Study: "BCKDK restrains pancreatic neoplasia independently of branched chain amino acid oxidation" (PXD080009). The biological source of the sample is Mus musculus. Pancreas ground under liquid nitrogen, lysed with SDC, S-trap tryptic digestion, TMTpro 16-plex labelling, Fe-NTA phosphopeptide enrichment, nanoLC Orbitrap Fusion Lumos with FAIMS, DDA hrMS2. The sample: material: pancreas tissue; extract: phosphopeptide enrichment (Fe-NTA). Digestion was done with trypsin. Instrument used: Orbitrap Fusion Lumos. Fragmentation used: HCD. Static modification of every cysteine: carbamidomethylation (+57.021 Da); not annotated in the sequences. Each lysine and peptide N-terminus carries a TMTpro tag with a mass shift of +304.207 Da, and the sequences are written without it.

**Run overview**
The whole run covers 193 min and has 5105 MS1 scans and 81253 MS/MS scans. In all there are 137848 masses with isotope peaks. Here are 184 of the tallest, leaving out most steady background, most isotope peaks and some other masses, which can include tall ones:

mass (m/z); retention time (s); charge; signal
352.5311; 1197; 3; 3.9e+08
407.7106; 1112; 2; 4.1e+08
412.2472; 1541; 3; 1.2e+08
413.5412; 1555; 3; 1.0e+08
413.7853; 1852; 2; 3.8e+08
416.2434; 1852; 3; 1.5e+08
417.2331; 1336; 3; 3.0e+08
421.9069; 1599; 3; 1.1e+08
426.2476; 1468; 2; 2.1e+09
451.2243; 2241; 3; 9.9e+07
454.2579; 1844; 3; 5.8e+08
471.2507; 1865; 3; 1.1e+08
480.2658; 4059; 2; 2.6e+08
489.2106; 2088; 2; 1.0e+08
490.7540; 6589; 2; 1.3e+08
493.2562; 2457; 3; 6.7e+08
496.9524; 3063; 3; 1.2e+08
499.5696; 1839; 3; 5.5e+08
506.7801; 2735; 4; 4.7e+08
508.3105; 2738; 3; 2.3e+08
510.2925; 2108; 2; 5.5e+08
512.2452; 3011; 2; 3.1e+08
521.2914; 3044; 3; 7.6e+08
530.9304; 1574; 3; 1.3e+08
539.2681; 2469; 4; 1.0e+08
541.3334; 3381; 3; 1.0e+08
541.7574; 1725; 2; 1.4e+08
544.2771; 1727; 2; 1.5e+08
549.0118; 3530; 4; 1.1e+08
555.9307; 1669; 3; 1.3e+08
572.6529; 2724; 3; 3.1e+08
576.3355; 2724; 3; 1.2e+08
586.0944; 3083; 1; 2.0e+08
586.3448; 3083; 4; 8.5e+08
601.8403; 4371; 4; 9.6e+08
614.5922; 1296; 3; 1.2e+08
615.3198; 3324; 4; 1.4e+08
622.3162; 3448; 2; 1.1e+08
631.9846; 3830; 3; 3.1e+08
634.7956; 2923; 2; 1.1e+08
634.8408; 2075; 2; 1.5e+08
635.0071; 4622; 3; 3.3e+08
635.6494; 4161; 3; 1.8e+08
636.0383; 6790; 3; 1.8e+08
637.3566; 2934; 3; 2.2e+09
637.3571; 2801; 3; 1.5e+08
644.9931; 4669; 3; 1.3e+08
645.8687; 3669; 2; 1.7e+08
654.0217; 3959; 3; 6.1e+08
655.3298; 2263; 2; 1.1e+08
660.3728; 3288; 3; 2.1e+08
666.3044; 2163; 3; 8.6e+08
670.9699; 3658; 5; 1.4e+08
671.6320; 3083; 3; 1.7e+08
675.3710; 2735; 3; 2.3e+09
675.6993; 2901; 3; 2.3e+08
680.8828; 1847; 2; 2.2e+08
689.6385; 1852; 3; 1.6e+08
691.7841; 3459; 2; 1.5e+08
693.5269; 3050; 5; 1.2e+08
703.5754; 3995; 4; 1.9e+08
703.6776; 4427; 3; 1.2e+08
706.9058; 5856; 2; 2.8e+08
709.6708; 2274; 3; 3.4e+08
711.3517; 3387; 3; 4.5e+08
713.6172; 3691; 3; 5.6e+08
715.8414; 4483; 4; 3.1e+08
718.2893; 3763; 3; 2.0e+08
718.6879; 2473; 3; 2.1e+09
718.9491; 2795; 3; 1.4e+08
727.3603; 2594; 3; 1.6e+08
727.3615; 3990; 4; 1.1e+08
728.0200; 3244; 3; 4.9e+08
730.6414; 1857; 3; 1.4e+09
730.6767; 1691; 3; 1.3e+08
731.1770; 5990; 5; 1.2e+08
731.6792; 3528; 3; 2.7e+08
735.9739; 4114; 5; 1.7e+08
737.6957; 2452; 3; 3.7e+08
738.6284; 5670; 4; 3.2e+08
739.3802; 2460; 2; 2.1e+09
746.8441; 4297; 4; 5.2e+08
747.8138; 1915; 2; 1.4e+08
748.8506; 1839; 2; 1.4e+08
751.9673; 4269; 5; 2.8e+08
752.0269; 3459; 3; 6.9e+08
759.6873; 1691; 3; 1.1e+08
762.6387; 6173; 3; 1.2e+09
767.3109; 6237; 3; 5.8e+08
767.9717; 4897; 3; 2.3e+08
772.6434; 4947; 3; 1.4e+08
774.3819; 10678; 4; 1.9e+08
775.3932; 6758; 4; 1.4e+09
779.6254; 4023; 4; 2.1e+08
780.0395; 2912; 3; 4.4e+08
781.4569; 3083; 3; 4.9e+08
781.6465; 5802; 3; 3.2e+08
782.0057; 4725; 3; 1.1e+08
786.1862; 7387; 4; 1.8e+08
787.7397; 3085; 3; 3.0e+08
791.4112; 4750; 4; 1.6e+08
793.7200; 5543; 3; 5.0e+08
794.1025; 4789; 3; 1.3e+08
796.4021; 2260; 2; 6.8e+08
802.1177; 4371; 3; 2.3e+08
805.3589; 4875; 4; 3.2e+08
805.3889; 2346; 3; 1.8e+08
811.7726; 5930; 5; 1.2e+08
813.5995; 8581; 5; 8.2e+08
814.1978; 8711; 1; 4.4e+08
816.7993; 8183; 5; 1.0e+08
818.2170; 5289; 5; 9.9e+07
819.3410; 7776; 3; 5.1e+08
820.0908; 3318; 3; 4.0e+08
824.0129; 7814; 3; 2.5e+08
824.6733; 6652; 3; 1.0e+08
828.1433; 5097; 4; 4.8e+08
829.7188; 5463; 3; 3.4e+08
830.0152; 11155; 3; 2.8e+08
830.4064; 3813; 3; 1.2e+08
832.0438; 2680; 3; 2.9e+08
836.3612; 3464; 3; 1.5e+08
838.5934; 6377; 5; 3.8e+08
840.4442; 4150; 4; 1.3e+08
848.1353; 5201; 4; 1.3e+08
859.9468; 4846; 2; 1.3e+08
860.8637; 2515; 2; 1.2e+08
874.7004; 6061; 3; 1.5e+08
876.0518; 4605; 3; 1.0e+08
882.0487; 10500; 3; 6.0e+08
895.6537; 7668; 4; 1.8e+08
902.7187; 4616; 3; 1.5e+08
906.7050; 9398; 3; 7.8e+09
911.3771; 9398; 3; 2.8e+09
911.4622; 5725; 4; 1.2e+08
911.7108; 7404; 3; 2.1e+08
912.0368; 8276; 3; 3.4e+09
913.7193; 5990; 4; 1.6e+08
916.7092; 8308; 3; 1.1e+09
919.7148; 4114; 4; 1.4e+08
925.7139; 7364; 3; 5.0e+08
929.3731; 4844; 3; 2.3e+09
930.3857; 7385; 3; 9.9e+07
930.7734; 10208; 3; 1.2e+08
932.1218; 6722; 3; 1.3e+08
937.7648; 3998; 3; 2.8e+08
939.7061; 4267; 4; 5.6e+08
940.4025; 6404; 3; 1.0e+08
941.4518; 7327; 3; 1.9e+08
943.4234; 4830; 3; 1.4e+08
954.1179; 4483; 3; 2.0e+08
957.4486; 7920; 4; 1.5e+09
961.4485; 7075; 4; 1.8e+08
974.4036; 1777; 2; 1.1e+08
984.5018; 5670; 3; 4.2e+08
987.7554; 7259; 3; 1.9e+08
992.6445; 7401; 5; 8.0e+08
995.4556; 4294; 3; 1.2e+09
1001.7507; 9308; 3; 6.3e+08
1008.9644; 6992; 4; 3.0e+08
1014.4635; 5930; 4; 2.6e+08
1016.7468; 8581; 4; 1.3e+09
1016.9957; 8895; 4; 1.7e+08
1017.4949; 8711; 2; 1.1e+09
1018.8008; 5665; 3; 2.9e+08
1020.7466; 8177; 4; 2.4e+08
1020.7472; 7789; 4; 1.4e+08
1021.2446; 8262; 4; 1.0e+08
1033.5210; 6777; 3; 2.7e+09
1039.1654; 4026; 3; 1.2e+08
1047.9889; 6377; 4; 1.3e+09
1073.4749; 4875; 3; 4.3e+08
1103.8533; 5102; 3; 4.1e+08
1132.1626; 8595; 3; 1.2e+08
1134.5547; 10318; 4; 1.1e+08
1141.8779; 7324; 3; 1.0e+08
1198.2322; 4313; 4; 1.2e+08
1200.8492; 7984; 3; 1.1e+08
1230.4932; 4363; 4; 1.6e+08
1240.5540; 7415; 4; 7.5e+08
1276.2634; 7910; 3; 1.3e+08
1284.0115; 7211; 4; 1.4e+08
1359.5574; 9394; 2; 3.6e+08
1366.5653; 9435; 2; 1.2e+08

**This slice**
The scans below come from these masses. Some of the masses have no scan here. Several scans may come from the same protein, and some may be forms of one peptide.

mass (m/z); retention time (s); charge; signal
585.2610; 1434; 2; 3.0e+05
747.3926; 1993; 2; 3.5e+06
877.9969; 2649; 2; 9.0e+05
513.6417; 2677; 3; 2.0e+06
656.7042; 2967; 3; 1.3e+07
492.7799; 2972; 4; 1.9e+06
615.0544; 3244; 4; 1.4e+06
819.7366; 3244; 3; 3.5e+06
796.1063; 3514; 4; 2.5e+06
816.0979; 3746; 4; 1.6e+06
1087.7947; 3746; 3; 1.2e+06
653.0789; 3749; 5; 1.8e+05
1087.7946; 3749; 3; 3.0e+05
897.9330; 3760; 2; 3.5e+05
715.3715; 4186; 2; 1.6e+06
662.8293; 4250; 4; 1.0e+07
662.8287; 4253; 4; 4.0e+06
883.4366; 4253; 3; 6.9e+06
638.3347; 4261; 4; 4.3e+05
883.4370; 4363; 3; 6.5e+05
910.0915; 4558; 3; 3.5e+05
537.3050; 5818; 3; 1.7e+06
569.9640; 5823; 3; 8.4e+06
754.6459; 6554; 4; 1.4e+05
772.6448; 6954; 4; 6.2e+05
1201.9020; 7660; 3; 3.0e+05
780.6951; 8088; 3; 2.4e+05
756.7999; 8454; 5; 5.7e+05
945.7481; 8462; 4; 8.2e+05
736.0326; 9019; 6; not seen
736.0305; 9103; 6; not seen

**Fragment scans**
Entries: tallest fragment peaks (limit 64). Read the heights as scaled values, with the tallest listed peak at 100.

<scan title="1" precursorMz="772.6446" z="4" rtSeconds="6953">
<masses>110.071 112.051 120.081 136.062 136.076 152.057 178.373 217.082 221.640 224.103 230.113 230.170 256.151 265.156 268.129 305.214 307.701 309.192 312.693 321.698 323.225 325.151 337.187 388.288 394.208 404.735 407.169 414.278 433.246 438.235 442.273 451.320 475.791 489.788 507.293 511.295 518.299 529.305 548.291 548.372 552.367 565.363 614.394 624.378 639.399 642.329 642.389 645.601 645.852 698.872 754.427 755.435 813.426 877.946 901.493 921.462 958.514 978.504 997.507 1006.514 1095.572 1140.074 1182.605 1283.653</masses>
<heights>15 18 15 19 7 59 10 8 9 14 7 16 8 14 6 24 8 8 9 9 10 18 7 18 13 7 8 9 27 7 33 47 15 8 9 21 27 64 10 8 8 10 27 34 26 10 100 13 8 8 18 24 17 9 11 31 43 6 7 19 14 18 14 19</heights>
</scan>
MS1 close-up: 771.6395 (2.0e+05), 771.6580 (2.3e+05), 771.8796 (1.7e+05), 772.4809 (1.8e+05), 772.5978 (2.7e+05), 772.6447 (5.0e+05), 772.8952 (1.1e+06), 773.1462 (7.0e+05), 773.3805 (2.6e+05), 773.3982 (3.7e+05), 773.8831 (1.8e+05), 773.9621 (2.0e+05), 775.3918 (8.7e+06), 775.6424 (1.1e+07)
Hits: {"HSLPS(+79.97)GLGLSETQITSHGFDSTK": "99%"}
Ion assignments: 451.320 is y1 +K, 552.367 is y2 +T, 639.399 is y3 +S, 754.427 is y4 +D, 901.493 is y5 +F, 958.514 is y6 +G, 1095.572 is y7 +H, 548.291 is y7^2, 1182.605 is y8 +S, 1283.653 is y9 +T, 642.329 is y9^2, 698.872 is y10^2 +I, 813.426 is y12^2 +TQ, 877.946 is y13^2 +E, 921.462 is y14^2 +S, 1006.514 is y16^2 +GL, 442.273 is b1 +H, 221.640 is b1^2, 529.305 is b2 +S, 265.156 is b2^2, 642.389 is b3 +L, 321.698 is b3^2, 997.507 is y16-H2O^2, 511.295 is b2-H2O, 256.151 is b2-H2O^2, 624.378 is b3-H2O, 312.693 is b3-H2O^2, 404.735 is b5-H3PO4^2, 433.246 is b6-H3PO4^2, 489.788 is b7-H3PO4^2, 518.299 is b8-H3PO4^2, 414.278 is a1, 614.394 is a3, 217.082 is int. SE, 230.113 is int. TQ, 110.071 is immonium H, 120.081 is immonium F, 305.214 is tag ion

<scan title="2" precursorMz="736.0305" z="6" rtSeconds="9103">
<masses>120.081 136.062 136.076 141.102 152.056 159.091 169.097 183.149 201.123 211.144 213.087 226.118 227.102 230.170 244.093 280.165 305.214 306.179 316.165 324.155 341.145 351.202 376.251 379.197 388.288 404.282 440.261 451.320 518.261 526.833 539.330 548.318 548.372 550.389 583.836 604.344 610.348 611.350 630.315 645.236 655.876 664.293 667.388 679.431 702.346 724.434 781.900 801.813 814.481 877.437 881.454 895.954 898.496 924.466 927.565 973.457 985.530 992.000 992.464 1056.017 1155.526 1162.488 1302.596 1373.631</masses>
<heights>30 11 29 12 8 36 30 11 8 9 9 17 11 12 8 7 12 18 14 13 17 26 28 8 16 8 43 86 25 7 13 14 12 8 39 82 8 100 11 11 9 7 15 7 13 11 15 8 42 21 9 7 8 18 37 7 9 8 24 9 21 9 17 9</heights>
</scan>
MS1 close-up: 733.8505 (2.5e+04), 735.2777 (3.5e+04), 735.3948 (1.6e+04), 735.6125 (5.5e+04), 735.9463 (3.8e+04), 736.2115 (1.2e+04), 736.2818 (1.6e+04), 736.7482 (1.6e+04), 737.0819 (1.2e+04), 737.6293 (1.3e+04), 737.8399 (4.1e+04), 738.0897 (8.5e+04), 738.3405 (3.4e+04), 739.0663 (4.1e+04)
Hits: {"APMPLLPS(+79.97)PPPPEPESSEDPISPPEPQDLSSSICK": "75%", "APMPLLPSPPPPEPESSEDPIS(+79.97)PPEPQDLSSSICK": "10%", "anything else": "15%"}
Localization is not certain.
Ion assignments for the first candidate: 451.320 is y1 +K, 611.350 is y2 +C, 306.179 is y2^2, 724.434 is y3 +I, 898.496 is y5 +SS, 985.530 is y6 +S, 881.454 is y13^2, 376.251 is b1 +A, 604.344 is b3 +PM, 814.481 is b5 +PL, 927.565 is b6 +L, 324.155 is int. PPE, 341.145 is int. PQD, 518.261 is int. PPPPE, 645.236 is int. PESSED, 664.293 is int. PPEPQD, 305.214 is tag ion

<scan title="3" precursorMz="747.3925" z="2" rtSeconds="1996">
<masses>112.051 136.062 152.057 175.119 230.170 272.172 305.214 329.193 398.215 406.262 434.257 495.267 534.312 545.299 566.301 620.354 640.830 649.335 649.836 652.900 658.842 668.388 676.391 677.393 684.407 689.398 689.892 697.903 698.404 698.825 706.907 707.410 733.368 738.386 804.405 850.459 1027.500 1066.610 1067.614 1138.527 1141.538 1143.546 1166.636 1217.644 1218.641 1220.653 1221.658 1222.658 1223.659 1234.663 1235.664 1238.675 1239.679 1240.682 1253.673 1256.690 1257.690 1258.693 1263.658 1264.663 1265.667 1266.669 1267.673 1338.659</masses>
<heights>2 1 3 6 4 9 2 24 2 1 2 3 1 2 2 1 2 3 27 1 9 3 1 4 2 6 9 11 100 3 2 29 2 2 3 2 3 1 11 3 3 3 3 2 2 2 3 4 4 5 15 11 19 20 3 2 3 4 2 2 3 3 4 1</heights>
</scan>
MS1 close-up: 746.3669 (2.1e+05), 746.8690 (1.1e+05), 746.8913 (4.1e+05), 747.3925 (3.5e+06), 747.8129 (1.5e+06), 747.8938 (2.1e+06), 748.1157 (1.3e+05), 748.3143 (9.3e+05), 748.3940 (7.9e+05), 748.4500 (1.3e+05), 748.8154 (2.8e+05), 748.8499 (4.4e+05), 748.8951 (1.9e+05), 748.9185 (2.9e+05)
Hits: {"TCKS(+79.97)PGR": "50%", "anything else": "50%"}
Ion assignments: 175.119 is y1 +R, 329.193 is y3 +PG, 406.262 is b1 +T, 566.301 is b2 +C, 398.215 is y4-H3PO4, 1067.614 is b4-H3PO4, 534.312 is b4-H3PO4^2, 698.404 is precursor-H3PO4^2, 738.386 is precursor-H2O^2, 305.214 is tag ion

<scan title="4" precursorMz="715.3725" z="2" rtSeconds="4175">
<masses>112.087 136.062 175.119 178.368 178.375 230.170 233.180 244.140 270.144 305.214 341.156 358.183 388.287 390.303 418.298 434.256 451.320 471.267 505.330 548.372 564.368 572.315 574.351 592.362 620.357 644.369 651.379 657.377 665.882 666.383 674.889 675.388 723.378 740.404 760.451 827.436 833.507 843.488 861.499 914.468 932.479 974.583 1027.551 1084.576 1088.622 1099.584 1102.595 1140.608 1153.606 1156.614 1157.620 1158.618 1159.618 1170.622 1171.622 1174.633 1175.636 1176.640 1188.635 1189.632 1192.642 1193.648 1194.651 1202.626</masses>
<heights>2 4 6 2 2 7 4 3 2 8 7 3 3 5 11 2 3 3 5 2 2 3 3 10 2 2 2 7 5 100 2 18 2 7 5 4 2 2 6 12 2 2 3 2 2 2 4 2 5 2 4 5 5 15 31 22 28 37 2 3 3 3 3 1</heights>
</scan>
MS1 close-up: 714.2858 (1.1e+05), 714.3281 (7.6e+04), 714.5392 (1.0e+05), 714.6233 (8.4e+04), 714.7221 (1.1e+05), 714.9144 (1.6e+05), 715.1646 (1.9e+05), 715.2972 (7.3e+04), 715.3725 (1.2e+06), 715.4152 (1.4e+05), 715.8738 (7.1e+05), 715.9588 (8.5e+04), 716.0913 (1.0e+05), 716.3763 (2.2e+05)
Hits: {"LSSPATLNS(+79.97)R": "99%"}
Ion assignments: 175.119 is y1 +R, 418.298 is b1 +L, 505.330 is b2 +S, 592.362 is b3 +S, 760.451 is b5 +PA, 861.499 is b6 +T, 974.583 is b7 +L, 1088.622 is b8 +N, 244.140 is y2-H3PO4, 358.183 is y3-H3PO4, 471.267 is y4-H3PO4, 572.315 is y5-H3PO4, 740.404 is y7-H3PO4, 827.436 is y8-H3PO4, 914.468 is y9-H3PO4, 574.351 is b3-H2O, 843.488 is b6-H2O, 390.303 is a1, 564.368 is a3, 833.507 is a6, 666.383 is precursor-H3PO4^2, 270.144 is int. PAT, 112.087 is immonium R-NH3, 305.214 is tag ion

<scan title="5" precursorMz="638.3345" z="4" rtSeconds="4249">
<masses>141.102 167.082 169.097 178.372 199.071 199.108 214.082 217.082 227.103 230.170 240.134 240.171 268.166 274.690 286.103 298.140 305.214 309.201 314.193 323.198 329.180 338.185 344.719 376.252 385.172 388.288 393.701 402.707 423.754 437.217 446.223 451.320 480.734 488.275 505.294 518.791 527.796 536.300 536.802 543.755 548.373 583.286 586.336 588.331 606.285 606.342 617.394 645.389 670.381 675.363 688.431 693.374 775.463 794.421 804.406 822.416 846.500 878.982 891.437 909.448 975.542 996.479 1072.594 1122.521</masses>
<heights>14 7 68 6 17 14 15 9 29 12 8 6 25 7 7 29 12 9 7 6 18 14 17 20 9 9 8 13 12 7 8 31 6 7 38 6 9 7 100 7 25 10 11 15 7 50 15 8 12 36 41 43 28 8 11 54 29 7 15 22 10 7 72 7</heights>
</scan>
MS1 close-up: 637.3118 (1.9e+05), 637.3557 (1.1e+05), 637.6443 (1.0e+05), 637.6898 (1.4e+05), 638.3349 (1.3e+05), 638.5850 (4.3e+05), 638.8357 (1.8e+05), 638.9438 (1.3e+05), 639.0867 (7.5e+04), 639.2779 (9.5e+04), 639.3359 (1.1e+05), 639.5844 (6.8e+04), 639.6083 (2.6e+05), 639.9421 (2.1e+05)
Hits: {"AETSESSGSAPAVPEASAS(-18.01)PK": "90%"}
Ion assignments: 451.320 is y1 +K, 548.373 is y2 +P, 274.690 is y2^2, 617.394 is y3 +S(-18.01), 309.201 is y3^2, 688.431 is y4 +A, 344.719 is y4^2, 775.463 is y5 +S, 846.500 is y6 +A, 423.754 is y6^2, 975.542 is y7 +E, 488.275 is y7^2, 1072.594 is y8 +P, 536.802 is y8^2, 586.336 is y9^2 +V, 670.381 is y11^2 +PA, 376.252 is b1 +A, 505.294 is b2 +E, 606.342 is b3 +T, 693.374 is b4 +S, 822.416 is b5 +E, 909.448 is b6 +S, 996.479 is b7 +S, 527.796 is y8-H2O^2, 588.331 is b3-H2O, 675.363 is b4-H2O, 804.406 is b5-H2O, 891.437 is b6-H2O, 1122.521 is b9-H2O, 794.421 is a5, 141.102 is int. AP-CO, 167.082 is int. S(-18.01)P, 169.097 is int. AP, 199.071 is int. SE-H2O, 199.108 is int. PE-CO, 217.082 is int. SE, 227.103 is int. PE, 240.134 is int. APA, 268.166 is int. PAV, 298.140 is int. PEA, 385.172 is int. PEAS, 305.214 is tag ion

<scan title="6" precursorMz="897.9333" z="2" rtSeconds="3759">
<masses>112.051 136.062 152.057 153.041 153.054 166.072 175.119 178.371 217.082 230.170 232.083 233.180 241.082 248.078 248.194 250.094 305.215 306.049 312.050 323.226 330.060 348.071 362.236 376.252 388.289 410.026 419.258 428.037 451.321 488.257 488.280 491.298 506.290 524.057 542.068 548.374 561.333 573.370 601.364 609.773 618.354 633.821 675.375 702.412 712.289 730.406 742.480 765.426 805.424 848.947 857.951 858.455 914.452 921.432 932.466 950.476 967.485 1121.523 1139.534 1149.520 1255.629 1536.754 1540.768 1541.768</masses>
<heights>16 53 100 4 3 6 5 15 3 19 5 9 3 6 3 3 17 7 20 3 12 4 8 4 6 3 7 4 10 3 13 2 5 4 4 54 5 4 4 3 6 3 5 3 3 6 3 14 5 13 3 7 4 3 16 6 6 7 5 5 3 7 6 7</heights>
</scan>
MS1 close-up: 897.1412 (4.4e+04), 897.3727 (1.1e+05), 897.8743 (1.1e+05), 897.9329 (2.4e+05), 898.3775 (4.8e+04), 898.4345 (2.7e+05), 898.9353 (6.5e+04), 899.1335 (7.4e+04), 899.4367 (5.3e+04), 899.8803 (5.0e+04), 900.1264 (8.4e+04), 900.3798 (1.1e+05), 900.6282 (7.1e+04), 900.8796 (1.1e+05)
Hits: {"GGS(+79.97)LESDGCPK": "95%"}
Ion assignments: 451.321 is y1 +K, 548.374 is y2 +P, 765.426 is y4 +GC, 967.485 is y6 +SD, 362.236 is b1 +G, 419.258 is b2 +G, 488.280 is b3-H3PO4, 601.364 is b4-H3PO4, 730.406 is b5-H3PO4, 932.466 is b7-H3PO4, 1149.520 is b9-H3PO4, 848.947 is precursor-H3PO4^2, 305.215 is tag ion

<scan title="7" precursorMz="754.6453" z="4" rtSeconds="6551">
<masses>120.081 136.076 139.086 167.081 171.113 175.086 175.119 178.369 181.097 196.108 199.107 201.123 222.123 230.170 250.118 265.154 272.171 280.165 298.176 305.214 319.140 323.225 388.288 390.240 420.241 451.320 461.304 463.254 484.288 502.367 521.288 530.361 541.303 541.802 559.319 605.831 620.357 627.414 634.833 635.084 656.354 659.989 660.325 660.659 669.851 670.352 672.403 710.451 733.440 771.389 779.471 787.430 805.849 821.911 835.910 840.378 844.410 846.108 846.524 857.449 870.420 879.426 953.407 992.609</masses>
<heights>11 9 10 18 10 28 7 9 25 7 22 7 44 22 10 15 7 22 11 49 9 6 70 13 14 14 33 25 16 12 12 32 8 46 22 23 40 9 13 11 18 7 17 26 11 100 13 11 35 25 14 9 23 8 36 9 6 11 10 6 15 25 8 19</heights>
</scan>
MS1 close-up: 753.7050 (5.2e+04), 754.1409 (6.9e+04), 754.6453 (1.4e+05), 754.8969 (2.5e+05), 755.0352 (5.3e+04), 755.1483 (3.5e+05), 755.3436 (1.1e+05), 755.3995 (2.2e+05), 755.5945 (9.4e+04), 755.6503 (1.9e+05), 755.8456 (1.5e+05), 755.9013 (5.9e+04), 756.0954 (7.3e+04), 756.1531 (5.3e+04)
Hits: {"DTVIIVSEPSEDEESHDLPSVTRR isolated at M+1": "65%", "anything else": "35%"}
Ion assignments: 175.119 is y1 +R, 420.241 is b1 +D, 521.288 is b2 +T, 620.357 is b3 +V, 733.440 is b4 +I, 846.524 is b5 +I, 305.214 is tag ion

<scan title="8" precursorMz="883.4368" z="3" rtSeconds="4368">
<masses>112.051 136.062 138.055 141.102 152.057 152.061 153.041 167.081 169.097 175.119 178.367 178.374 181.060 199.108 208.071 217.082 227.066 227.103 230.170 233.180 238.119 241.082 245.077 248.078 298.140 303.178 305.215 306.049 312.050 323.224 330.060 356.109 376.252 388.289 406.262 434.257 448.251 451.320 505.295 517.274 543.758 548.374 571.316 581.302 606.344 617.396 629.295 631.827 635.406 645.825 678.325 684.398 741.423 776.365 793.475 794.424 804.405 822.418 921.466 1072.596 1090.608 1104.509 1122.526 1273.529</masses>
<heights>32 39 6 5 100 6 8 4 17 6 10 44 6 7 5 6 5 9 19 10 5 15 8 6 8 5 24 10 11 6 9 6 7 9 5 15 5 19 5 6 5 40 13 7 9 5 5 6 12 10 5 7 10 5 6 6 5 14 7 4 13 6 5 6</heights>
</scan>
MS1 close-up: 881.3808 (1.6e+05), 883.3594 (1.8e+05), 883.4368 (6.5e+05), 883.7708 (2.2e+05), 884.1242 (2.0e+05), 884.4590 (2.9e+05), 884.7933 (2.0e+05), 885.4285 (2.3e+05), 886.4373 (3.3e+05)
Hits: {"AETSES(+79.97)SGSAPAVPEASASPK": "45%", "AETSESS(+79.97)GSAPAVPEASASPK": "40%", "AETSESSGS(+79.97)APAVPEASASPK": "10%"}
Localization is not certain.
Ion assignments for the first candidate: 451.320 is y1 +K, 548.374 is y2 +P, 635.406 is y3 +S, 793.475 is y5 +SA, 1090.608 is y8 +PEA, 376.252 is b1 +A, 505.295 is b2 +E, 606.344 is b3 +T, 822.418 is b5 +SE, 617.396 is y3-H2O, 1072.596 is y8-H2O, 804.405 is b5-H2O, 1122.526 is b9-H3PO4, 1273.529 is b10-H2O, 794.424 is a5, 298.140 is int. PEA, 305.215 is tag ion

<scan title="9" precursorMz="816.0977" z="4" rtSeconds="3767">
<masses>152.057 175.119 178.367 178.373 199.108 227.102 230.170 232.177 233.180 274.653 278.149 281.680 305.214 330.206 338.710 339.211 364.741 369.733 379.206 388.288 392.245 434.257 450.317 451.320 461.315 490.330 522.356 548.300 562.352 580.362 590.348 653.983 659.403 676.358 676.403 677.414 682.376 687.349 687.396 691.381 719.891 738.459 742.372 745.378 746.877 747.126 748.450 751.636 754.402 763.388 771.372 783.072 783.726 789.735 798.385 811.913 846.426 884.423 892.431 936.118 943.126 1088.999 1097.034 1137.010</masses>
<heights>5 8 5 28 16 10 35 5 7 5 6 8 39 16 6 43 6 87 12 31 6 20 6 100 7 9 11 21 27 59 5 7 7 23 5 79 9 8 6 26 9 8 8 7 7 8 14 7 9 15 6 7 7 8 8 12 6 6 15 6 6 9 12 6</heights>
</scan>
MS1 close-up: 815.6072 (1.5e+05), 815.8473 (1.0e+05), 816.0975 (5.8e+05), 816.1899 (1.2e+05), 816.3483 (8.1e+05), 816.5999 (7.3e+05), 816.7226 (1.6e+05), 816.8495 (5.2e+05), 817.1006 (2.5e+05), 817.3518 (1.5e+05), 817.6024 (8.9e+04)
Hits: {"ENQSEGKGS(+79.97)DS(+79.97)DS(+79.97)EGDNPEK": "98%"}
Ion assignments: 451.320 is y1 +K, 580.362 is y2 +E, 677.414 is y3 +P, 339.211 is y3^2, 434.257 is b1 +E, 548.300 is b2 +N, 676.358 is b3 +Q, 763.388 is b4 +S, 892.431 is b5 +E, 691.381 is b7^2 +GK, 719.891 is b8^2 +G, 562.352 is y2-H2O, 281.680 is y2-H2O^2, 659.403 is y3-H2O, 330.206 is y3-H2O^2, 745.378 is b4-H2O, 682.376 is b7-H2O^2, 754.402 is b9-H3PO4^2, 811.913 is b10-H3PO4^2, 199.108 is int. PE-CO, 227.102 is int. PE, 490.330 is int. GK, 305.214 is tag ion

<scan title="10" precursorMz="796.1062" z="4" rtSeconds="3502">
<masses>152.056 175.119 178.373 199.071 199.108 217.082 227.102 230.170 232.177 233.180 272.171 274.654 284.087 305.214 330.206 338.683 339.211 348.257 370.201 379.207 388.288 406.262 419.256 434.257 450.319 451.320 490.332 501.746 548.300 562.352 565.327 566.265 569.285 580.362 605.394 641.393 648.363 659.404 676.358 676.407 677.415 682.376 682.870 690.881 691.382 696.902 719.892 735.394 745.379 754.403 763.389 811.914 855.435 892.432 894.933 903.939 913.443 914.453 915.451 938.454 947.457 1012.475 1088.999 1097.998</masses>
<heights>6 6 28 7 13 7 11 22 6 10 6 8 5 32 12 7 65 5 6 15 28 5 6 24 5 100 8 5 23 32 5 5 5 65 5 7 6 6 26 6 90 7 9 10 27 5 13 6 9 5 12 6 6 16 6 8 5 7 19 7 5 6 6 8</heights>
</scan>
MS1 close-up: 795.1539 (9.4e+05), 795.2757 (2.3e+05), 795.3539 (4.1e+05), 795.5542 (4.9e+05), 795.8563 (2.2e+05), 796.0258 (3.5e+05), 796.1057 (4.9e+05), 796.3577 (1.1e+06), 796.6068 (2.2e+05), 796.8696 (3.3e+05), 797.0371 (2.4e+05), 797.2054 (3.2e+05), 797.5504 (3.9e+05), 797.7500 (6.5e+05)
Compared with scan 9, this peptide measures about 79.97 Da lighter. Recurring here: that scan's b4, b5, b7^2, b8^2, y1, y2, y3 and y3^2.
Hits: {"ENQSEGKGS(+79.97)DSDS(+79.97)EGDNPEK": "80%", "ENQSEGKGS(+79.97)DS(+79.97)DSEGDNPEK": "15%"}
Localization is not certain.
Ion assignments for the first candidate: 451.320 is y1 +K, 580.362 is y2 +E, 677.415 is y3 +P, 339.211 is y3^2, 434.257 is b1 +E, 548.300 is b2 +N, 676.358 is b3 +Q, 763.389 is b4 +S, 892.432 is b5 +E, 691.382 is b7^2 +GK, 719.892 is b8^2 +G, 562.352 is y2-H2O, 659.404 is y3-H2O, 330.206 is y3-H2O^2, 745.379 is b4-H2O, 682.376 is b7-H2O^2, 682.870 is b7-NH3^2, 754.403 is b9-H3PO4^2, 811.914 is b10-H3PO4^2, 855.435 is b11-H3PO4^2, 406.262 is a1, 648.363 is a3, 735.394 is a4, 199.071 is int. SE-H2O, 199.108 is int. PE-CO, 217.082 is int. SE, 227.102 is int. PE, 490.332 is int. GK, 305.214 is tag ion

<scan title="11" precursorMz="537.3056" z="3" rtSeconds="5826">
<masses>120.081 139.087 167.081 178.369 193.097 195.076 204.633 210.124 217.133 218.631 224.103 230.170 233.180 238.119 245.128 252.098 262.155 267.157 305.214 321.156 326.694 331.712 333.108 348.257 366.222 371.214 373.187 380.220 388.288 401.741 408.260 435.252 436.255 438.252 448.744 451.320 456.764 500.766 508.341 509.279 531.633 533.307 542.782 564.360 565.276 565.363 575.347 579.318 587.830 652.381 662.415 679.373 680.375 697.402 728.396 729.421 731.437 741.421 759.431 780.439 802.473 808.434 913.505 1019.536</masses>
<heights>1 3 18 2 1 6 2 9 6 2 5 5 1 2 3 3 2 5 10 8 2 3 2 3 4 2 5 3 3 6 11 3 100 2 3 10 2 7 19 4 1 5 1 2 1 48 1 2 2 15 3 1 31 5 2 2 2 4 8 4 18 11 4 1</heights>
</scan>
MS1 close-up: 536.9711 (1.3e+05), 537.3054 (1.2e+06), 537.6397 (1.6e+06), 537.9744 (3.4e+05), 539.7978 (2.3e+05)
Hits: {"MPFQAS(-18.01)PGGK": "90%"}
Ion assignments: 451.320 is y1 +K, 508.341 is y2 +G, 565.363 is y3 +G, 662.415 is y4 +P, 331.712 is y4^2, 731.437 is y5 +S(-18.01), 366.222 is y5^2, 802.473 is y6 +A, 401.741 is y6^2, 587.830 is y9^2 +PFQ, 436.255 is b1 +M, 533.307 is b2 +P, 680.375 is b3 +F, 808.434 is b4 +Q, 913.505 is y7-NH3, 456.764 is y7-H2O^2, 579.318 is y9-NH3^2, 408.260 is a1, 652.381 is a3, 780.439 is a4, 531.633 is precursor-NH3^3, 139.087 is int. S(-18.01)P-CO, 167.081 is int. S(-18.01)P, 217.133 is int. PF-CO, 224.103 is int. S(-18.01)PG, 238.119 is int. AS(-18.01)P, 245.128 is int. PF, 373.187 is int. PFQ, 120.081 is immonium F, 305.214 is tag ion

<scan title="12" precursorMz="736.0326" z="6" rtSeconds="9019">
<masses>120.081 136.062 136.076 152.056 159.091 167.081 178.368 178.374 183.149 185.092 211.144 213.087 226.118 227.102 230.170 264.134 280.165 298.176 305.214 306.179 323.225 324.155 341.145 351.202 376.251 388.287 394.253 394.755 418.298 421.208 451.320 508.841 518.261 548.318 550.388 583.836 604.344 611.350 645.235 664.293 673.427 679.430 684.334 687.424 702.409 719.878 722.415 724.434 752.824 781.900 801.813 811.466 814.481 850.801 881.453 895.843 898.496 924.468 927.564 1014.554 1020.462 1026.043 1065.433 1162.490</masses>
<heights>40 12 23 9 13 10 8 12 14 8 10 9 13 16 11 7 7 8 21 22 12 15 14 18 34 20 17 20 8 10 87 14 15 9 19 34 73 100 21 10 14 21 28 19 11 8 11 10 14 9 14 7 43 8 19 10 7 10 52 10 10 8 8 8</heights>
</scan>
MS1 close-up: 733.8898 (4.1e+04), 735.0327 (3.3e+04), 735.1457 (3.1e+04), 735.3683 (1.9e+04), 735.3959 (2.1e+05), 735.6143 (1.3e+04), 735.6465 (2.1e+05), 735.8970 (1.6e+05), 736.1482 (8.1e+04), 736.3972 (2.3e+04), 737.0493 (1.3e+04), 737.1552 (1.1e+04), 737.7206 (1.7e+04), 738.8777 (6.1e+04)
Hits: {"APMPLLPS(+79.97)PPPPEPESSEDPISPPEPQDLSSSICK": "75%", "APMPLLPSPPPPEPESSEDPIS(+79.97)PPEPQDLSSSICK": "10%", "anything else": "15%"}
Localization is not certain.
Ion assignments for the first candidate: 451.320 is y1 +K, 611.350 is y2 +C, 306.179 is y2^2, 724.434 is y3 +I, 811.466 is y4 +S, 898.496 is y5 +S, 719.878 is y10^2, 881.453 is y13^2 +PPE, 376.251 is b1 +A, 604.344 is b3 +PM, 814.481 is b5 +PL, 927.564 is b6 +L, 280.165 is int. PIS-H2O, 298.176 is int. PIS, 324.155 is int. PPE, 341.145 is int. PQD, 421.208 is int. PPPE, 518.261 is int. PPPPE, 645.235 is int. PESSED, 664.293 is int. PPEPQD, 305.214 is tag ion

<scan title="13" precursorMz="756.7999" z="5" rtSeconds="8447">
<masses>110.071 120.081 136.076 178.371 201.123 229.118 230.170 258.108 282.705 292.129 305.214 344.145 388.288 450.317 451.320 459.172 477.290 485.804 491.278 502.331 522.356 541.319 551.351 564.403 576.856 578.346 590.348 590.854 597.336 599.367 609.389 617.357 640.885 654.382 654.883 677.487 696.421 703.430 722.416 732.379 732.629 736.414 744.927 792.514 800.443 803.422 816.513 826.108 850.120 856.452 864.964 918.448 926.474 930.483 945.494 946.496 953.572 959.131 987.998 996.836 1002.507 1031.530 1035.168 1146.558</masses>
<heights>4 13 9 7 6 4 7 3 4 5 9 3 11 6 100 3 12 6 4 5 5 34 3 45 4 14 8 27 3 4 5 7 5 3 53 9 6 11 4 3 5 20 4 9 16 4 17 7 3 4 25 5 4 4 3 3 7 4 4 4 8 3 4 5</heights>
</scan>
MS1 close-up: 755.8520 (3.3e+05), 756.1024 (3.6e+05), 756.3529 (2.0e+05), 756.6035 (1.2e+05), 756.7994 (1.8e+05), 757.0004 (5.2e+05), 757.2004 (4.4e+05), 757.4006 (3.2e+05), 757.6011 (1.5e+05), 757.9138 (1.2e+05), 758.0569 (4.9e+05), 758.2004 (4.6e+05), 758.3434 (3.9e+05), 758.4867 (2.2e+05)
Hits: {"GEVLIHQVQYQEMDS(+79.97)KADDLDLLK": "99%"}
Ion assignments: 451.320 is y1 +K, 564.403 is y2 +L, 282.705 is y2^2, 677.487 is y3 +L, 792.514 is y4 +D, 491.278 is b2 +GE, 590.348 is b3 +V, 703.430 is b4 +L, 816.513 is b5 +I, 953.572 is b6 +H, 477.290 is b6^2, 541.319 is b7^2 +Q, 590.854 is b8^2 +V, 654.883 is b9^2 +Q, 736.414 is b10^2 +Y, 800.443 is b11^2 +Q, 864.964 is b12^2 +E, 930.483 is b13^2 +M, 987.998 is b14^2 +D, 959.131 is b19^3, 1035.168 is b21^3 +LD, 1146.558 is y14-NH3^2, 856.452 is b12-NH3^2, 201.123 is int. EV-CO, 229.118 is int. EV, 258.108 is int. QE, 292.129 is int. QY, 344.145 is int. DDL, 459.172 is int. DDLD, 110.071 is immonium H, 136.076 is immonium Y, 305.214 is tag ion

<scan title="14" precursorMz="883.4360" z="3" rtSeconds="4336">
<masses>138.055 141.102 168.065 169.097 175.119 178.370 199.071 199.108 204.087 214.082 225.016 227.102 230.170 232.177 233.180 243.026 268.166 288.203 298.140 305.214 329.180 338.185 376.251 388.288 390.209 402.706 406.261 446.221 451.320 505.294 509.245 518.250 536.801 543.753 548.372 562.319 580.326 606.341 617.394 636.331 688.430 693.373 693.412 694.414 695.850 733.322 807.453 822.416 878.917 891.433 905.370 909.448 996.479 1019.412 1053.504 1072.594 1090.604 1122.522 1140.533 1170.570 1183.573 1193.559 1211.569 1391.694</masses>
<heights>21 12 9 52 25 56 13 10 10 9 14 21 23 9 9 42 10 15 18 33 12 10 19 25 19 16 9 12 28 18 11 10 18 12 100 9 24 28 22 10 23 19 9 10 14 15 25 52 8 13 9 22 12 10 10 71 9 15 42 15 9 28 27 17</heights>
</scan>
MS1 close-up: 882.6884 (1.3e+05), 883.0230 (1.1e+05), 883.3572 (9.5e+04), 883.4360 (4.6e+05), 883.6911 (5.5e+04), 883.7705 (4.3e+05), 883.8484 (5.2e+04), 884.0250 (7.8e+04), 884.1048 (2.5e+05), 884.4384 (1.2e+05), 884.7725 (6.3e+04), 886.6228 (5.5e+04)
Compared with scan 5, the neutral mass is about 97.98 Da heavier. Recurring here: scan 5's b2, b3, b4, b5, b6, b7, y1 and y2. Shifted by that mass: scan 5's y8 to 1170.570.
Hits: {"AETSESSGSAPAVPEASAS(+79.97)PK": "98%"}
Ion assignments: 451.320 is y1 +K, 548.372 is y2 +P, 1170.570 is y8, 376.251 is b1 +A, 505.294 is b2 +E, 606.341 is b3 +T, 693.373 is b4 +S, 822.416 is b5 +E, 909.448 is b6 +S, 996.479 is b7 +S, 1053.504 is b8 +G, 1140.533 is b9 +S, 1211.569 is b10 +A, 617.394 is y3-H3PO4, 688.430 is y4-H3PO4, 1072.594 is y8-H3PO4, 536.801 is y8-H3PO4^2, 891.433 is b6-H2O, 1122.522 is b9-H2O, 1193.559 is b10-H2O, 1183.573 is a10, 141.102 is int. AP-CO, 169.097 is int. AP, 199.108 is int. PE-CO, 227.102 is int. PE, 268.166 is int. PAV, 298.140 is int. PEA, 305.214 is tag ion

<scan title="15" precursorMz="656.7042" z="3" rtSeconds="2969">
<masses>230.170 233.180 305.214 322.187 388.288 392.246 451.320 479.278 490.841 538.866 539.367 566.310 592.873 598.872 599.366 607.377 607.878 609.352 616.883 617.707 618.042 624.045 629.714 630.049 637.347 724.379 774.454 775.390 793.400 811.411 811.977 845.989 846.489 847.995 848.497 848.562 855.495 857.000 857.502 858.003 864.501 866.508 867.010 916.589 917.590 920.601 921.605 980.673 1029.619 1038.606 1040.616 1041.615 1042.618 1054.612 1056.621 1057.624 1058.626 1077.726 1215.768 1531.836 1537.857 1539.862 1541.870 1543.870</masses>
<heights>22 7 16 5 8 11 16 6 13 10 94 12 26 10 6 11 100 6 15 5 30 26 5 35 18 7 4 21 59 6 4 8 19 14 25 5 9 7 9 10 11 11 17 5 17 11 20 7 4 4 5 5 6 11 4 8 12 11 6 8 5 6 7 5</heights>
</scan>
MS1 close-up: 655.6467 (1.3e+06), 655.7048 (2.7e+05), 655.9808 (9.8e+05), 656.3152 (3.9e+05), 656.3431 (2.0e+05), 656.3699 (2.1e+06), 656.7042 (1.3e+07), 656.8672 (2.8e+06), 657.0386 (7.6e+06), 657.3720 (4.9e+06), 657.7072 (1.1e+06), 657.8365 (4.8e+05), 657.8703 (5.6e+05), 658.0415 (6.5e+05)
Hits: {"SSSASS(+79.97)PPKK": "98%"}
Ion assignments: 451.320 is y1 +K, 980.673 is y3 +PK, 490.841 is y3^2, 1077.726 is y4 +P, 539.367 is y4^2, 392.246 is b1 +S, 479.278 is b2 +S, 566.310 is b3 +S, 637.347 is b4 +A, 724.379 is b5 +S, 793.400 is b6-H3PO4, 609.352 is a4, 624.045 is precursor-H3PO4^3, 305.214 is tag ion

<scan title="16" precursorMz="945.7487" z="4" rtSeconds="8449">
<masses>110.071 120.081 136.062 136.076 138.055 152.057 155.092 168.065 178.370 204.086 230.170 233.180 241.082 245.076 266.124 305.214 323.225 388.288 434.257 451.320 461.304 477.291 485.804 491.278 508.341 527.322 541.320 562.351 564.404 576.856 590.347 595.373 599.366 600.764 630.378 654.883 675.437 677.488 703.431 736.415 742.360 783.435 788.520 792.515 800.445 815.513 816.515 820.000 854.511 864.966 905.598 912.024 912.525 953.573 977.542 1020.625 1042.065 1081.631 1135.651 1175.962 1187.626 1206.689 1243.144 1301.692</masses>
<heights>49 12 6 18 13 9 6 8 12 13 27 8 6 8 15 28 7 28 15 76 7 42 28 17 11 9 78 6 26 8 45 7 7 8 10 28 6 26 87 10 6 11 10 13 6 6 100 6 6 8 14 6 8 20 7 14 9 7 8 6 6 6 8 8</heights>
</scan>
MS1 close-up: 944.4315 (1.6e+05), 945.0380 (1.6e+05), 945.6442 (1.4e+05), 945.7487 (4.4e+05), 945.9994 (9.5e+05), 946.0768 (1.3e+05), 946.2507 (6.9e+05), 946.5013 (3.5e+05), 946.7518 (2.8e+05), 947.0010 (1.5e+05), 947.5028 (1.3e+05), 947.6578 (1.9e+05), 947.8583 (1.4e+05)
Same neutral mass as scan 13, in a different charge state and at about the same time. Recurring here: scan 13's b9^2, b10^2, b11^2, b12^2, y1, y2, y3 and y4.
Hits: {"GEVLIHQVQYQEMDS(+79.97)KADDLDLLK": "98%"}
Ion assignments: 451.320 is y1 +K, 564.404 is y2 +L, 677.488 is y3 +L, 792.515 is y4 +D, 905.598 is y5 +L, 1020.625 is y6 +D, 1135.651 is y7 +D, 1206.689 is y8 +A, 820.000 is y9^2 +K, 491.278 is b2 +GE, 590.347 is b3 +V, 703.431 is b4 +L, 816.515 is b5 +I, 953.573 is b6 +H, 477.291 is b6^2, 1081.631 is b7 +Q, 541.320 is b7^2, 654.883 is b9^2 +VQ, 736.415 is b10^2 +Y, 800.445 is b11^2 +Q, 864.966 is b12^2 +E, 854.511 is y10-H3PO4^2, 912.024 is y11-H3PO4^2, 977.542 is y12-H3PO4^2, 1042.065 is y13-H3PO4^2, 1187.626 is y15-H3PO4^2, 562.351 is a3, 675.437 is a4, 788.520 is a5, 266.124 is int. HQ, 110.071 is immonium H, 136.076 is immonium Y, 305.214 is tag ion, 912.525 is y11-H3PO4^2 iso1

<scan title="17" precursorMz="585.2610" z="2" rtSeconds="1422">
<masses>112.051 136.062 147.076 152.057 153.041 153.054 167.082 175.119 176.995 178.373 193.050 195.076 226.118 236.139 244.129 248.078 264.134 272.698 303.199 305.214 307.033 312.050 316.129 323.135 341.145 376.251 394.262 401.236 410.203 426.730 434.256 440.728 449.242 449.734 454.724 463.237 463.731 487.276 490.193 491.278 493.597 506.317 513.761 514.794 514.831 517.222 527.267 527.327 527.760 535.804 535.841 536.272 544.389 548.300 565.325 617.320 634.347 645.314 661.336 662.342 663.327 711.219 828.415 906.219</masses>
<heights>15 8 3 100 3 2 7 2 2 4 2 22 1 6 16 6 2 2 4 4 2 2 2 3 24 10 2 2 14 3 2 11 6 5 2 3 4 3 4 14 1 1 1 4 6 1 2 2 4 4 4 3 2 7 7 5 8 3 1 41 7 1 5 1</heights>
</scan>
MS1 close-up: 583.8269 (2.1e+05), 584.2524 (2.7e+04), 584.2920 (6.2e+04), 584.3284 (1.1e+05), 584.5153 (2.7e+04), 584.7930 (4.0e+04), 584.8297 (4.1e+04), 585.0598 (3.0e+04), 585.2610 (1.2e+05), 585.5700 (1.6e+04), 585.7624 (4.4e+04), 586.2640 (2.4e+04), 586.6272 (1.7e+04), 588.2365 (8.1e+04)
Hits: {"EGNS(+79.97)PGPQ": "30%", "anything else": "70%"}
Ion assignments: 147.076 is y1 +Q, 244.129 is y2 +P, 434.256 is b1 +E, 491.278 is b2 +G, 226.118 is y2-H2O, 828.415 is b6-H3PO4, 536.272 is precursor-H3PO4^2, 305.214 is tag ion

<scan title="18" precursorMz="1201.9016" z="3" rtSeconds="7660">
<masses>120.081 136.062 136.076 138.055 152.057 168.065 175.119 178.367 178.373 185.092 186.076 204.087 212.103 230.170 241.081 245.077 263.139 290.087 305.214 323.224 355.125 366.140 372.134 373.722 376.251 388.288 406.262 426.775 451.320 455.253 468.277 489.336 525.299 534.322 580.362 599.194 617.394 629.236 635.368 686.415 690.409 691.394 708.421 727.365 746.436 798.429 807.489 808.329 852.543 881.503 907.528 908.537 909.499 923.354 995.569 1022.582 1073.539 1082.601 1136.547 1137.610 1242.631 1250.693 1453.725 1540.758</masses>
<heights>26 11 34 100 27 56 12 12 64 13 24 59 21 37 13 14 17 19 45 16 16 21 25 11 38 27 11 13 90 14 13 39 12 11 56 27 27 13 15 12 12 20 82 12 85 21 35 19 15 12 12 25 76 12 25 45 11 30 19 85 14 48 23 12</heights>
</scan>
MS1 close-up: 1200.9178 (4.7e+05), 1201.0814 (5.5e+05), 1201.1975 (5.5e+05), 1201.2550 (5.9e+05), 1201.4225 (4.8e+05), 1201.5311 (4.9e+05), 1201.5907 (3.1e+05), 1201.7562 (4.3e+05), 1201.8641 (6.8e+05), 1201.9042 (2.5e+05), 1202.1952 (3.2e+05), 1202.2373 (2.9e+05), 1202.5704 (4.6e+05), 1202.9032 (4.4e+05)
Hits: {"AIQEYIDLSS(+79.97)DTEDVSPNCSSTVQEK": "45%", "AIQEYIDLS(+79.97)SDTEDVSPNCSSTVQEK": "25%", "AIQEYIDLSSDT(+79.97)EDVSPNCSSTVQEK": "20%", "AIQEYIDLSSDTEDVS(+79.97)PNCSSTVQEK": "15%"}
Localization is not certain.
Ion assignments for the first candidate: 451.320 is y1 +K, 580.362 is y2 +E, 708.421 is y3 +Q, 807.489 is y4 +V, 908.537 is y5 +T, 995.569 is y6 +S, 1082.601 is y7 +S, 1242.631 is y8 +C, 1453.725 is y10 +PN, 727.365 is y10^2, 1540.758 is y11 +S, 376.251 is b1 +A, 489.336 is b2 +I, 617.394 is b3 +Q, 746.436 is b4 +E, 909.499 is b5 +Y, 1022.582 is b6 +I, 1137.610 is b7 +D, 1250.693 is b8 +L, 690.409 is y3-H2O, 691.394 is y3-NH3, 881.503 is a5, 185.092 is int. SP, 212.103 is int. PN, 245.077 is int. ED, 372.134 is int. PNC, 136.076 is immonium Y, 305.214 is tag ion

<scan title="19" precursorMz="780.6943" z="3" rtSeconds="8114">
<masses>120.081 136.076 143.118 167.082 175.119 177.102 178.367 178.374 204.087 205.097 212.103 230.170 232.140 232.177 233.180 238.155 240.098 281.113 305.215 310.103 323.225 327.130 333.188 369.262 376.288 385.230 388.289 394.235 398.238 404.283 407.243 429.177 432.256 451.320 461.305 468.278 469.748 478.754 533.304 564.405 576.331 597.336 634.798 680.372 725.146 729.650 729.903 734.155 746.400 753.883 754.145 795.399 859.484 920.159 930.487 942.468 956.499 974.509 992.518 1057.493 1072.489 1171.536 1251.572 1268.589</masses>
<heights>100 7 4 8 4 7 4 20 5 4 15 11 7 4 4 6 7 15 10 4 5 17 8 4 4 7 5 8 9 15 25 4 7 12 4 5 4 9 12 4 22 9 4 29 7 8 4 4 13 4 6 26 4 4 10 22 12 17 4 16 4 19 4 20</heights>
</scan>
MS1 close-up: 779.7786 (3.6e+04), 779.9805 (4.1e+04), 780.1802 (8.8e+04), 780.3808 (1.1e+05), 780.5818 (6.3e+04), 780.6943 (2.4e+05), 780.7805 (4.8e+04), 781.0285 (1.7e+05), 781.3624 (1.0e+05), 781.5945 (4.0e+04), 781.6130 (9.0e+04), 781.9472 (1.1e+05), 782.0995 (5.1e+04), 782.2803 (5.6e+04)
Hits: {"VGDTS(+79.97)LDPNDFDFTVTGR": "70%", "VGDT(+79.97)SLDPNDFDFTVTGR": "30%"}
Localization is not certain.
Ion assignments for the first candidate: 175.119 is y1 +R, 232.140 is y2 +G, 333.188 is y3 +T, 432.256 is y4 +V, 533.304 is y5 +T, 680.372 is y6 +F, 795.399 is y7 +D, 942.468 is y8 +F, 1057.493 is y9 +D, 1171.536 is y10 +N, 1268.589 is y11 +P, 634.798 is y11^2, 404.283 is b1 +V, 461.305 is b2 +G, 576.331 is b3 +D, 1072.489 is b7, 1251.572 is y11-NH3, 746.400 is b5-H3PO4, 859.484 is b6-H3PO4, 974.509 is b7-H3PO4, 376.288 is a1, 212.103 is int. PN, 327.130 is int. DPN, 120.081 is immonium F, 305.215 is tag ion

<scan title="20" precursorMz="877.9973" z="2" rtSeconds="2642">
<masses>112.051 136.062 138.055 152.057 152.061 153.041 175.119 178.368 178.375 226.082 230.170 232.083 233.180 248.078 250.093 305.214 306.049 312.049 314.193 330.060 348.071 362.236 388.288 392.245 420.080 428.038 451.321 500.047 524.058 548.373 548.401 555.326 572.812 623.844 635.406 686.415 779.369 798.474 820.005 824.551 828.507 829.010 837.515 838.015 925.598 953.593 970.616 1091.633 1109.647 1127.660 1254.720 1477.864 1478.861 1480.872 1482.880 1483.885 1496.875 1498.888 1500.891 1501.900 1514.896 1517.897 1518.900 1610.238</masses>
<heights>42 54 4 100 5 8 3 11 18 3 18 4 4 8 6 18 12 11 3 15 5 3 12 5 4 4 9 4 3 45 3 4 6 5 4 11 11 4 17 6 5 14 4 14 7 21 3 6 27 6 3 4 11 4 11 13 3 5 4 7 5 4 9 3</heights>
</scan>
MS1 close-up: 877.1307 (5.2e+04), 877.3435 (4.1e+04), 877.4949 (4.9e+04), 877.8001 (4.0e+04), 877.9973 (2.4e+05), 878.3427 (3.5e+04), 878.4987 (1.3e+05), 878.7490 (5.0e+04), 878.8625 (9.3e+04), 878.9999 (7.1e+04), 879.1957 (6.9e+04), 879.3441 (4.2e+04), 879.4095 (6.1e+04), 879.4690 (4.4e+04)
Hits: {"SKES(+79.97)SPK": "70%", "SKESS(+79.97)PK": "10%", "anything else": "20%"}
Localization is not certain.
Ion assignments for the first candidate: 451.321 is y1 +K, 548.373 is y2 +P, 635.406 is y3 +S, 392.245 is b1 +S, 824.551 is b2 +K, 953.593 is b3 +E, 1109.647 is b5-H3PO4, 555.326 is b5-H3PO4^2, 925.598 is a3, 829.010 is precursor-H3PO4^2, 305.214 is tag ion

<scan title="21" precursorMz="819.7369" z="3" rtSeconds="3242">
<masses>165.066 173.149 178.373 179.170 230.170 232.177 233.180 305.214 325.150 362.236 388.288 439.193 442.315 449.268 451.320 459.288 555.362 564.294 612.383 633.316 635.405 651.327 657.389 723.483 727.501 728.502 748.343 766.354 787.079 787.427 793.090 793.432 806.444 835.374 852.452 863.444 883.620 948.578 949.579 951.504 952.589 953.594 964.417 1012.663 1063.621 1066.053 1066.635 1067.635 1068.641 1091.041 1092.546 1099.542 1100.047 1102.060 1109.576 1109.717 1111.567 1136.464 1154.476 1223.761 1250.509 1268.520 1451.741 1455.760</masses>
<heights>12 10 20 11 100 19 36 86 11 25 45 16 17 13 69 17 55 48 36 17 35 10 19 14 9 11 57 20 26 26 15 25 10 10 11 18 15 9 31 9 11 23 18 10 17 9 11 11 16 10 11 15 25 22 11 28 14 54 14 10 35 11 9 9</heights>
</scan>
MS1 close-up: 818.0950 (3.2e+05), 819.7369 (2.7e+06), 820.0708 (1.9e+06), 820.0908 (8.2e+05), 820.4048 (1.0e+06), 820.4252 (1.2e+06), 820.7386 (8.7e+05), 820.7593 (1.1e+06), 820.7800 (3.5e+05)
Hits: {"GSDSDS(+79.97)EGDNPEKK": "95%"}
Ion assignments: 451.320 is y1 +K, 883.620 is y2 +K, 442.315 is y2^2, 1012.663 is y3 +E, 1109.717 is y4 +P, 555.362 is y4^2, 1223.761 is y5 +N, 612.383 is y5^2, 362.236 is b1 +G, 449.268 is b2 +S, 564.294 is b3 +D, 651.327 is b4 +S, 766.354 is b5 +D, 633.316 is b4-H2O, 748.343 is b5-H2O, 835.374 is b6-H3PO4, 964.417 is b7-H3PO4, 1136.464 is b9-H3PO4, 1250.509 is b10-H3PO4, 787.079 is precursor-H3PO4^3, 305.214 is tag ion

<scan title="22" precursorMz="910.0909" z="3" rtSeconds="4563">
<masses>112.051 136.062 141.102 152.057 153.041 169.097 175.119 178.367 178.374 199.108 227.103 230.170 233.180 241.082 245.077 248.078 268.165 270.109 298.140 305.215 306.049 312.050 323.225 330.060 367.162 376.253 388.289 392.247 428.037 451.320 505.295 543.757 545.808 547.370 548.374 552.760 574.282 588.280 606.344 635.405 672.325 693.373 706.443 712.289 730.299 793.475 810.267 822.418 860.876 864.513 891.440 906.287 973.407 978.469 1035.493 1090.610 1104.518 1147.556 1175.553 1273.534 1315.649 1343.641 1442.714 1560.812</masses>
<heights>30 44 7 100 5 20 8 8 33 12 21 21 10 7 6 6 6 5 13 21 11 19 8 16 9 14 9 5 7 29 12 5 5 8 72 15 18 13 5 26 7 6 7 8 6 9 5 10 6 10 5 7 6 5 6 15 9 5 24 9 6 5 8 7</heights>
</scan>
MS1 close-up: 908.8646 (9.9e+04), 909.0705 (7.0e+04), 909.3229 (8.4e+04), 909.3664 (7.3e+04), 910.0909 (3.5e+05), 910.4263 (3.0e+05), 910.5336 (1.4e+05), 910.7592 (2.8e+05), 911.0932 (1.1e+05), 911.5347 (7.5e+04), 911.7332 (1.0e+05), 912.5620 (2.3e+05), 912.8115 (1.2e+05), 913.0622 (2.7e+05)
Compared with scan 14, the neutral mass is about 79.96 Da heavier. Recurring here: scan 14's b1, b2, b3, b4, b5, y1 and y2.
Hits: {"AETSES(+79.97)SGS(+79.97)APAVPEASASPK": "70%", "AETSESS(+79.97)GS(+79.97)APAVPEASASPK": "25%"}
Localization is not certain.
Ion assignments for the first candidate: 451.320 is y1 +K, 548.374 is y2 +P, 635.405 is y3 +S, 706.443 is y4 +A, 793.475 is y5 +S, 864.513 is y6 +A, 1090.610 is y8 +PE, 545.808 is y8^2, 376.253 is b1 +A, 505.295 is b2 +E, 606.344 is b3 +T, 693.373 is b4 +S, 822.418 is b5 +E, 891.440 is b6-H3PO4, 978.469 is b7-H3PO4, 1035.493 is b8-H3PO4, 1273.534 is b10-H3PO4, 268.165 is int. PAV, 298.140 is int. PEA, 305.215 is tag ion

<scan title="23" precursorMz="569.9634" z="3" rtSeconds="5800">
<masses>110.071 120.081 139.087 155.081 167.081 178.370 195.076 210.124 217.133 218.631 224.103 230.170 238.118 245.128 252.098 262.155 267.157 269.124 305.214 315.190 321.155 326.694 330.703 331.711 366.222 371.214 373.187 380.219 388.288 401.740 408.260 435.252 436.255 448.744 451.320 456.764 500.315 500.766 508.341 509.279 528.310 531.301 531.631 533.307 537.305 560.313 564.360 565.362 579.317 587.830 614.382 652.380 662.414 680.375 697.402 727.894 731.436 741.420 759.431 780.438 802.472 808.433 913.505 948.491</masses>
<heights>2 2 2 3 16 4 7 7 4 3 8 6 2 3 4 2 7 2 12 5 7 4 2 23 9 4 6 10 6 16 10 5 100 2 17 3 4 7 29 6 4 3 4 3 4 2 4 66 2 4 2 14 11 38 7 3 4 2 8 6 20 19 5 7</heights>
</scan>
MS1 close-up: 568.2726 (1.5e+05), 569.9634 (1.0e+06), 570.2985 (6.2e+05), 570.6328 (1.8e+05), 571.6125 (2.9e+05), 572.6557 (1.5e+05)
Against scan 11, the neutral mass is about 97.97 Da heavier. Recurring here: scan 11's b2, b3, b4, y1, y2, y3, y4 and y4^2.
Hits: {"MPFQAS(+79.97)PGGK": "99%"}
Ion assignments: 451.320 is y1 +K, 508.341 is y2 +G, 565.362 is y3 +G, 662.414 is y4 +P, 331.711 is y4^2, 436.255 is b1 +M, 533.307 is b2 +P, 680.375 is b3 +F, 808.433 is b4 +Q, 731.436 is y5-H3PO4, 366.222 is y5-H3PO4^2, 802.472 is y6-H3PO4, 401.740 is y6-H3PO4^2, 587.830 is y9-H3PO4^2, 948.491 is b6-H3PO4, 408.260 is a1, 652.380 is a3, 780.438 is a4, 537.305 is precursor-H3PO4^3, 155.081 is int. PG, 217.133 is int. PF-CO, 245.128 is int. PF, 373.187 is int. PFQ, 120.081 is immonium F, 305.214 is tag ion

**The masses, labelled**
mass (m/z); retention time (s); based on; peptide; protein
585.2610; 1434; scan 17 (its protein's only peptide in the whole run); EGNS(+79.97)PGPQ (only a guess); Scn10a, if the peptide is right (rests on one peptide)
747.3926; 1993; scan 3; TCKS(+79.97)PGR (uncertain); Mecp2, if the peptide is right
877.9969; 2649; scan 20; SKES(+79.97)SPK (uncertain); Mecp2, if the peptide is right
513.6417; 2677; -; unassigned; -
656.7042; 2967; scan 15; SSSASS(+79.97)PPKK; Mecp2
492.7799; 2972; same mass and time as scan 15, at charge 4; SSSASS(+79.97)PPKK; Mecp2
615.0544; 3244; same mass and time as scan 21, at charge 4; GSDSDS(+79.97)EGDNPEKK; Vps4a
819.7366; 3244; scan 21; GSDSDS(+79.97)EGDNPEKK; Vps4a
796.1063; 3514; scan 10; ENQSEGKGS(+79.97)DSDS(+79.97)EGDNPEK (site uncertain); Vps4a
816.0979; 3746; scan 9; ENQSEGKGS(+79.97)DS(+79.97)DS(+79.97)EGDNPEK; Vps4a
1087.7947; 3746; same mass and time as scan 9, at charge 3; ENQSEGKGS(+79.97)DS(+79.97)DS(+79.97)EGDNPEK; Vps4a
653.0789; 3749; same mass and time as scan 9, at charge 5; ENQSEGKGS(+79.97)DS(+79.97)DS(+79.97)EGDNPEK; Vps4a
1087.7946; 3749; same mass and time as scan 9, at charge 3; ENQSEGKGS(+79.97)DS(+79.97)DS(+79.97)EGDNPEK; Vps4a
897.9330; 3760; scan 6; GGS(+79.97)LESDGCPK; Mecp2
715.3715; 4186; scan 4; LSSPATLNS(+79.97)R; Trypsin (P00761) of Sus scrofa, a contaminant
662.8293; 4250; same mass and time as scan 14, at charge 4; AETSESSGSAPAVPEASAS(+79.97)PK; Mecp2
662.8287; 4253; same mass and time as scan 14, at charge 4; AETSESSGSAPAVPEASAS(+79.97)PK; Mecp2
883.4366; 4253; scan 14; AETSESSGSAPAVPEASAS(+79.97)PK; Mecp2
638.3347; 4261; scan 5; AETSESSGSAPAVPEASAS(-18.01)PK; Mecp2
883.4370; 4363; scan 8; AETSES(+79.97)SGSAPAVPEASASPK (site uncertain); Mecp2
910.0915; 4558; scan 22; AETSES(+79.97)SGS(+79.97)APAVPEASASPK (site uncertain); Mecp2
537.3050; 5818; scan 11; MPFQAS(-18.01)PGGK; Mecp2
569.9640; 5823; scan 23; MPFQAS(+79.97)PGGK; Mecp2
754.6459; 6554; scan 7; DTVIIVSEPSEDEESHDLPSVTRR isolated at M+1 (uncertain); Smarcad1, if the peptide is right
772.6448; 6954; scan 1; HSLPS(+79.97)GLGLSETQITSHGFDSTK; Arfip1
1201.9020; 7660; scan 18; AIQEYIDLSS(+79.97)DTEDVSPNCSSTVQEK (site uncertain); Smarcad1
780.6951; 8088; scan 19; VGDTS(+79.97)LDPNDFDFTVTGR (site uncertain); Mecp2
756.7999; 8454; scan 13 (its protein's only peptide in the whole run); GEVLIHQVQYQEMDS(+79.97)KADDLDLLK; Cd163 (rests on one peptide)
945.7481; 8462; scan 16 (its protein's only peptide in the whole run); GEVLIHQVQYQEMDS(+79.97)KADDLDLLK; Cd163 (rests on one peptide)
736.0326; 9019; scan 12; APMPLLPS(+79.97)PPPPEPESSEDPISPPEPQDLSSSICK (site uncertain); Mecp2
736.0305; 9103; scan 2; APMPLLPS(+79.97)PPPPEPESSEDPISPPEPQDLSSSICK (site uncertain); Mecp2

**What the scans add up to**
- Scans 2, 5, 6, 8, 11, 12, 14, 15, 19, 22 and 23: 6 peptides of Methyl-CpG-binding protein 2 (Mecp2, Q9Z2D6). These scans cover residues 62-82, 145-162, 224-233, 355-364, 378-412 and 419-429 of its 484 residues. Scans 3 and 20 may belong here too.
- Scans 9, 10 and 21: 2 peptides of Vacuolar protein sorting-associated protein 4A (Vps4a, Q8VEJ9). These scans cover residues 87-107 of its 437 residues.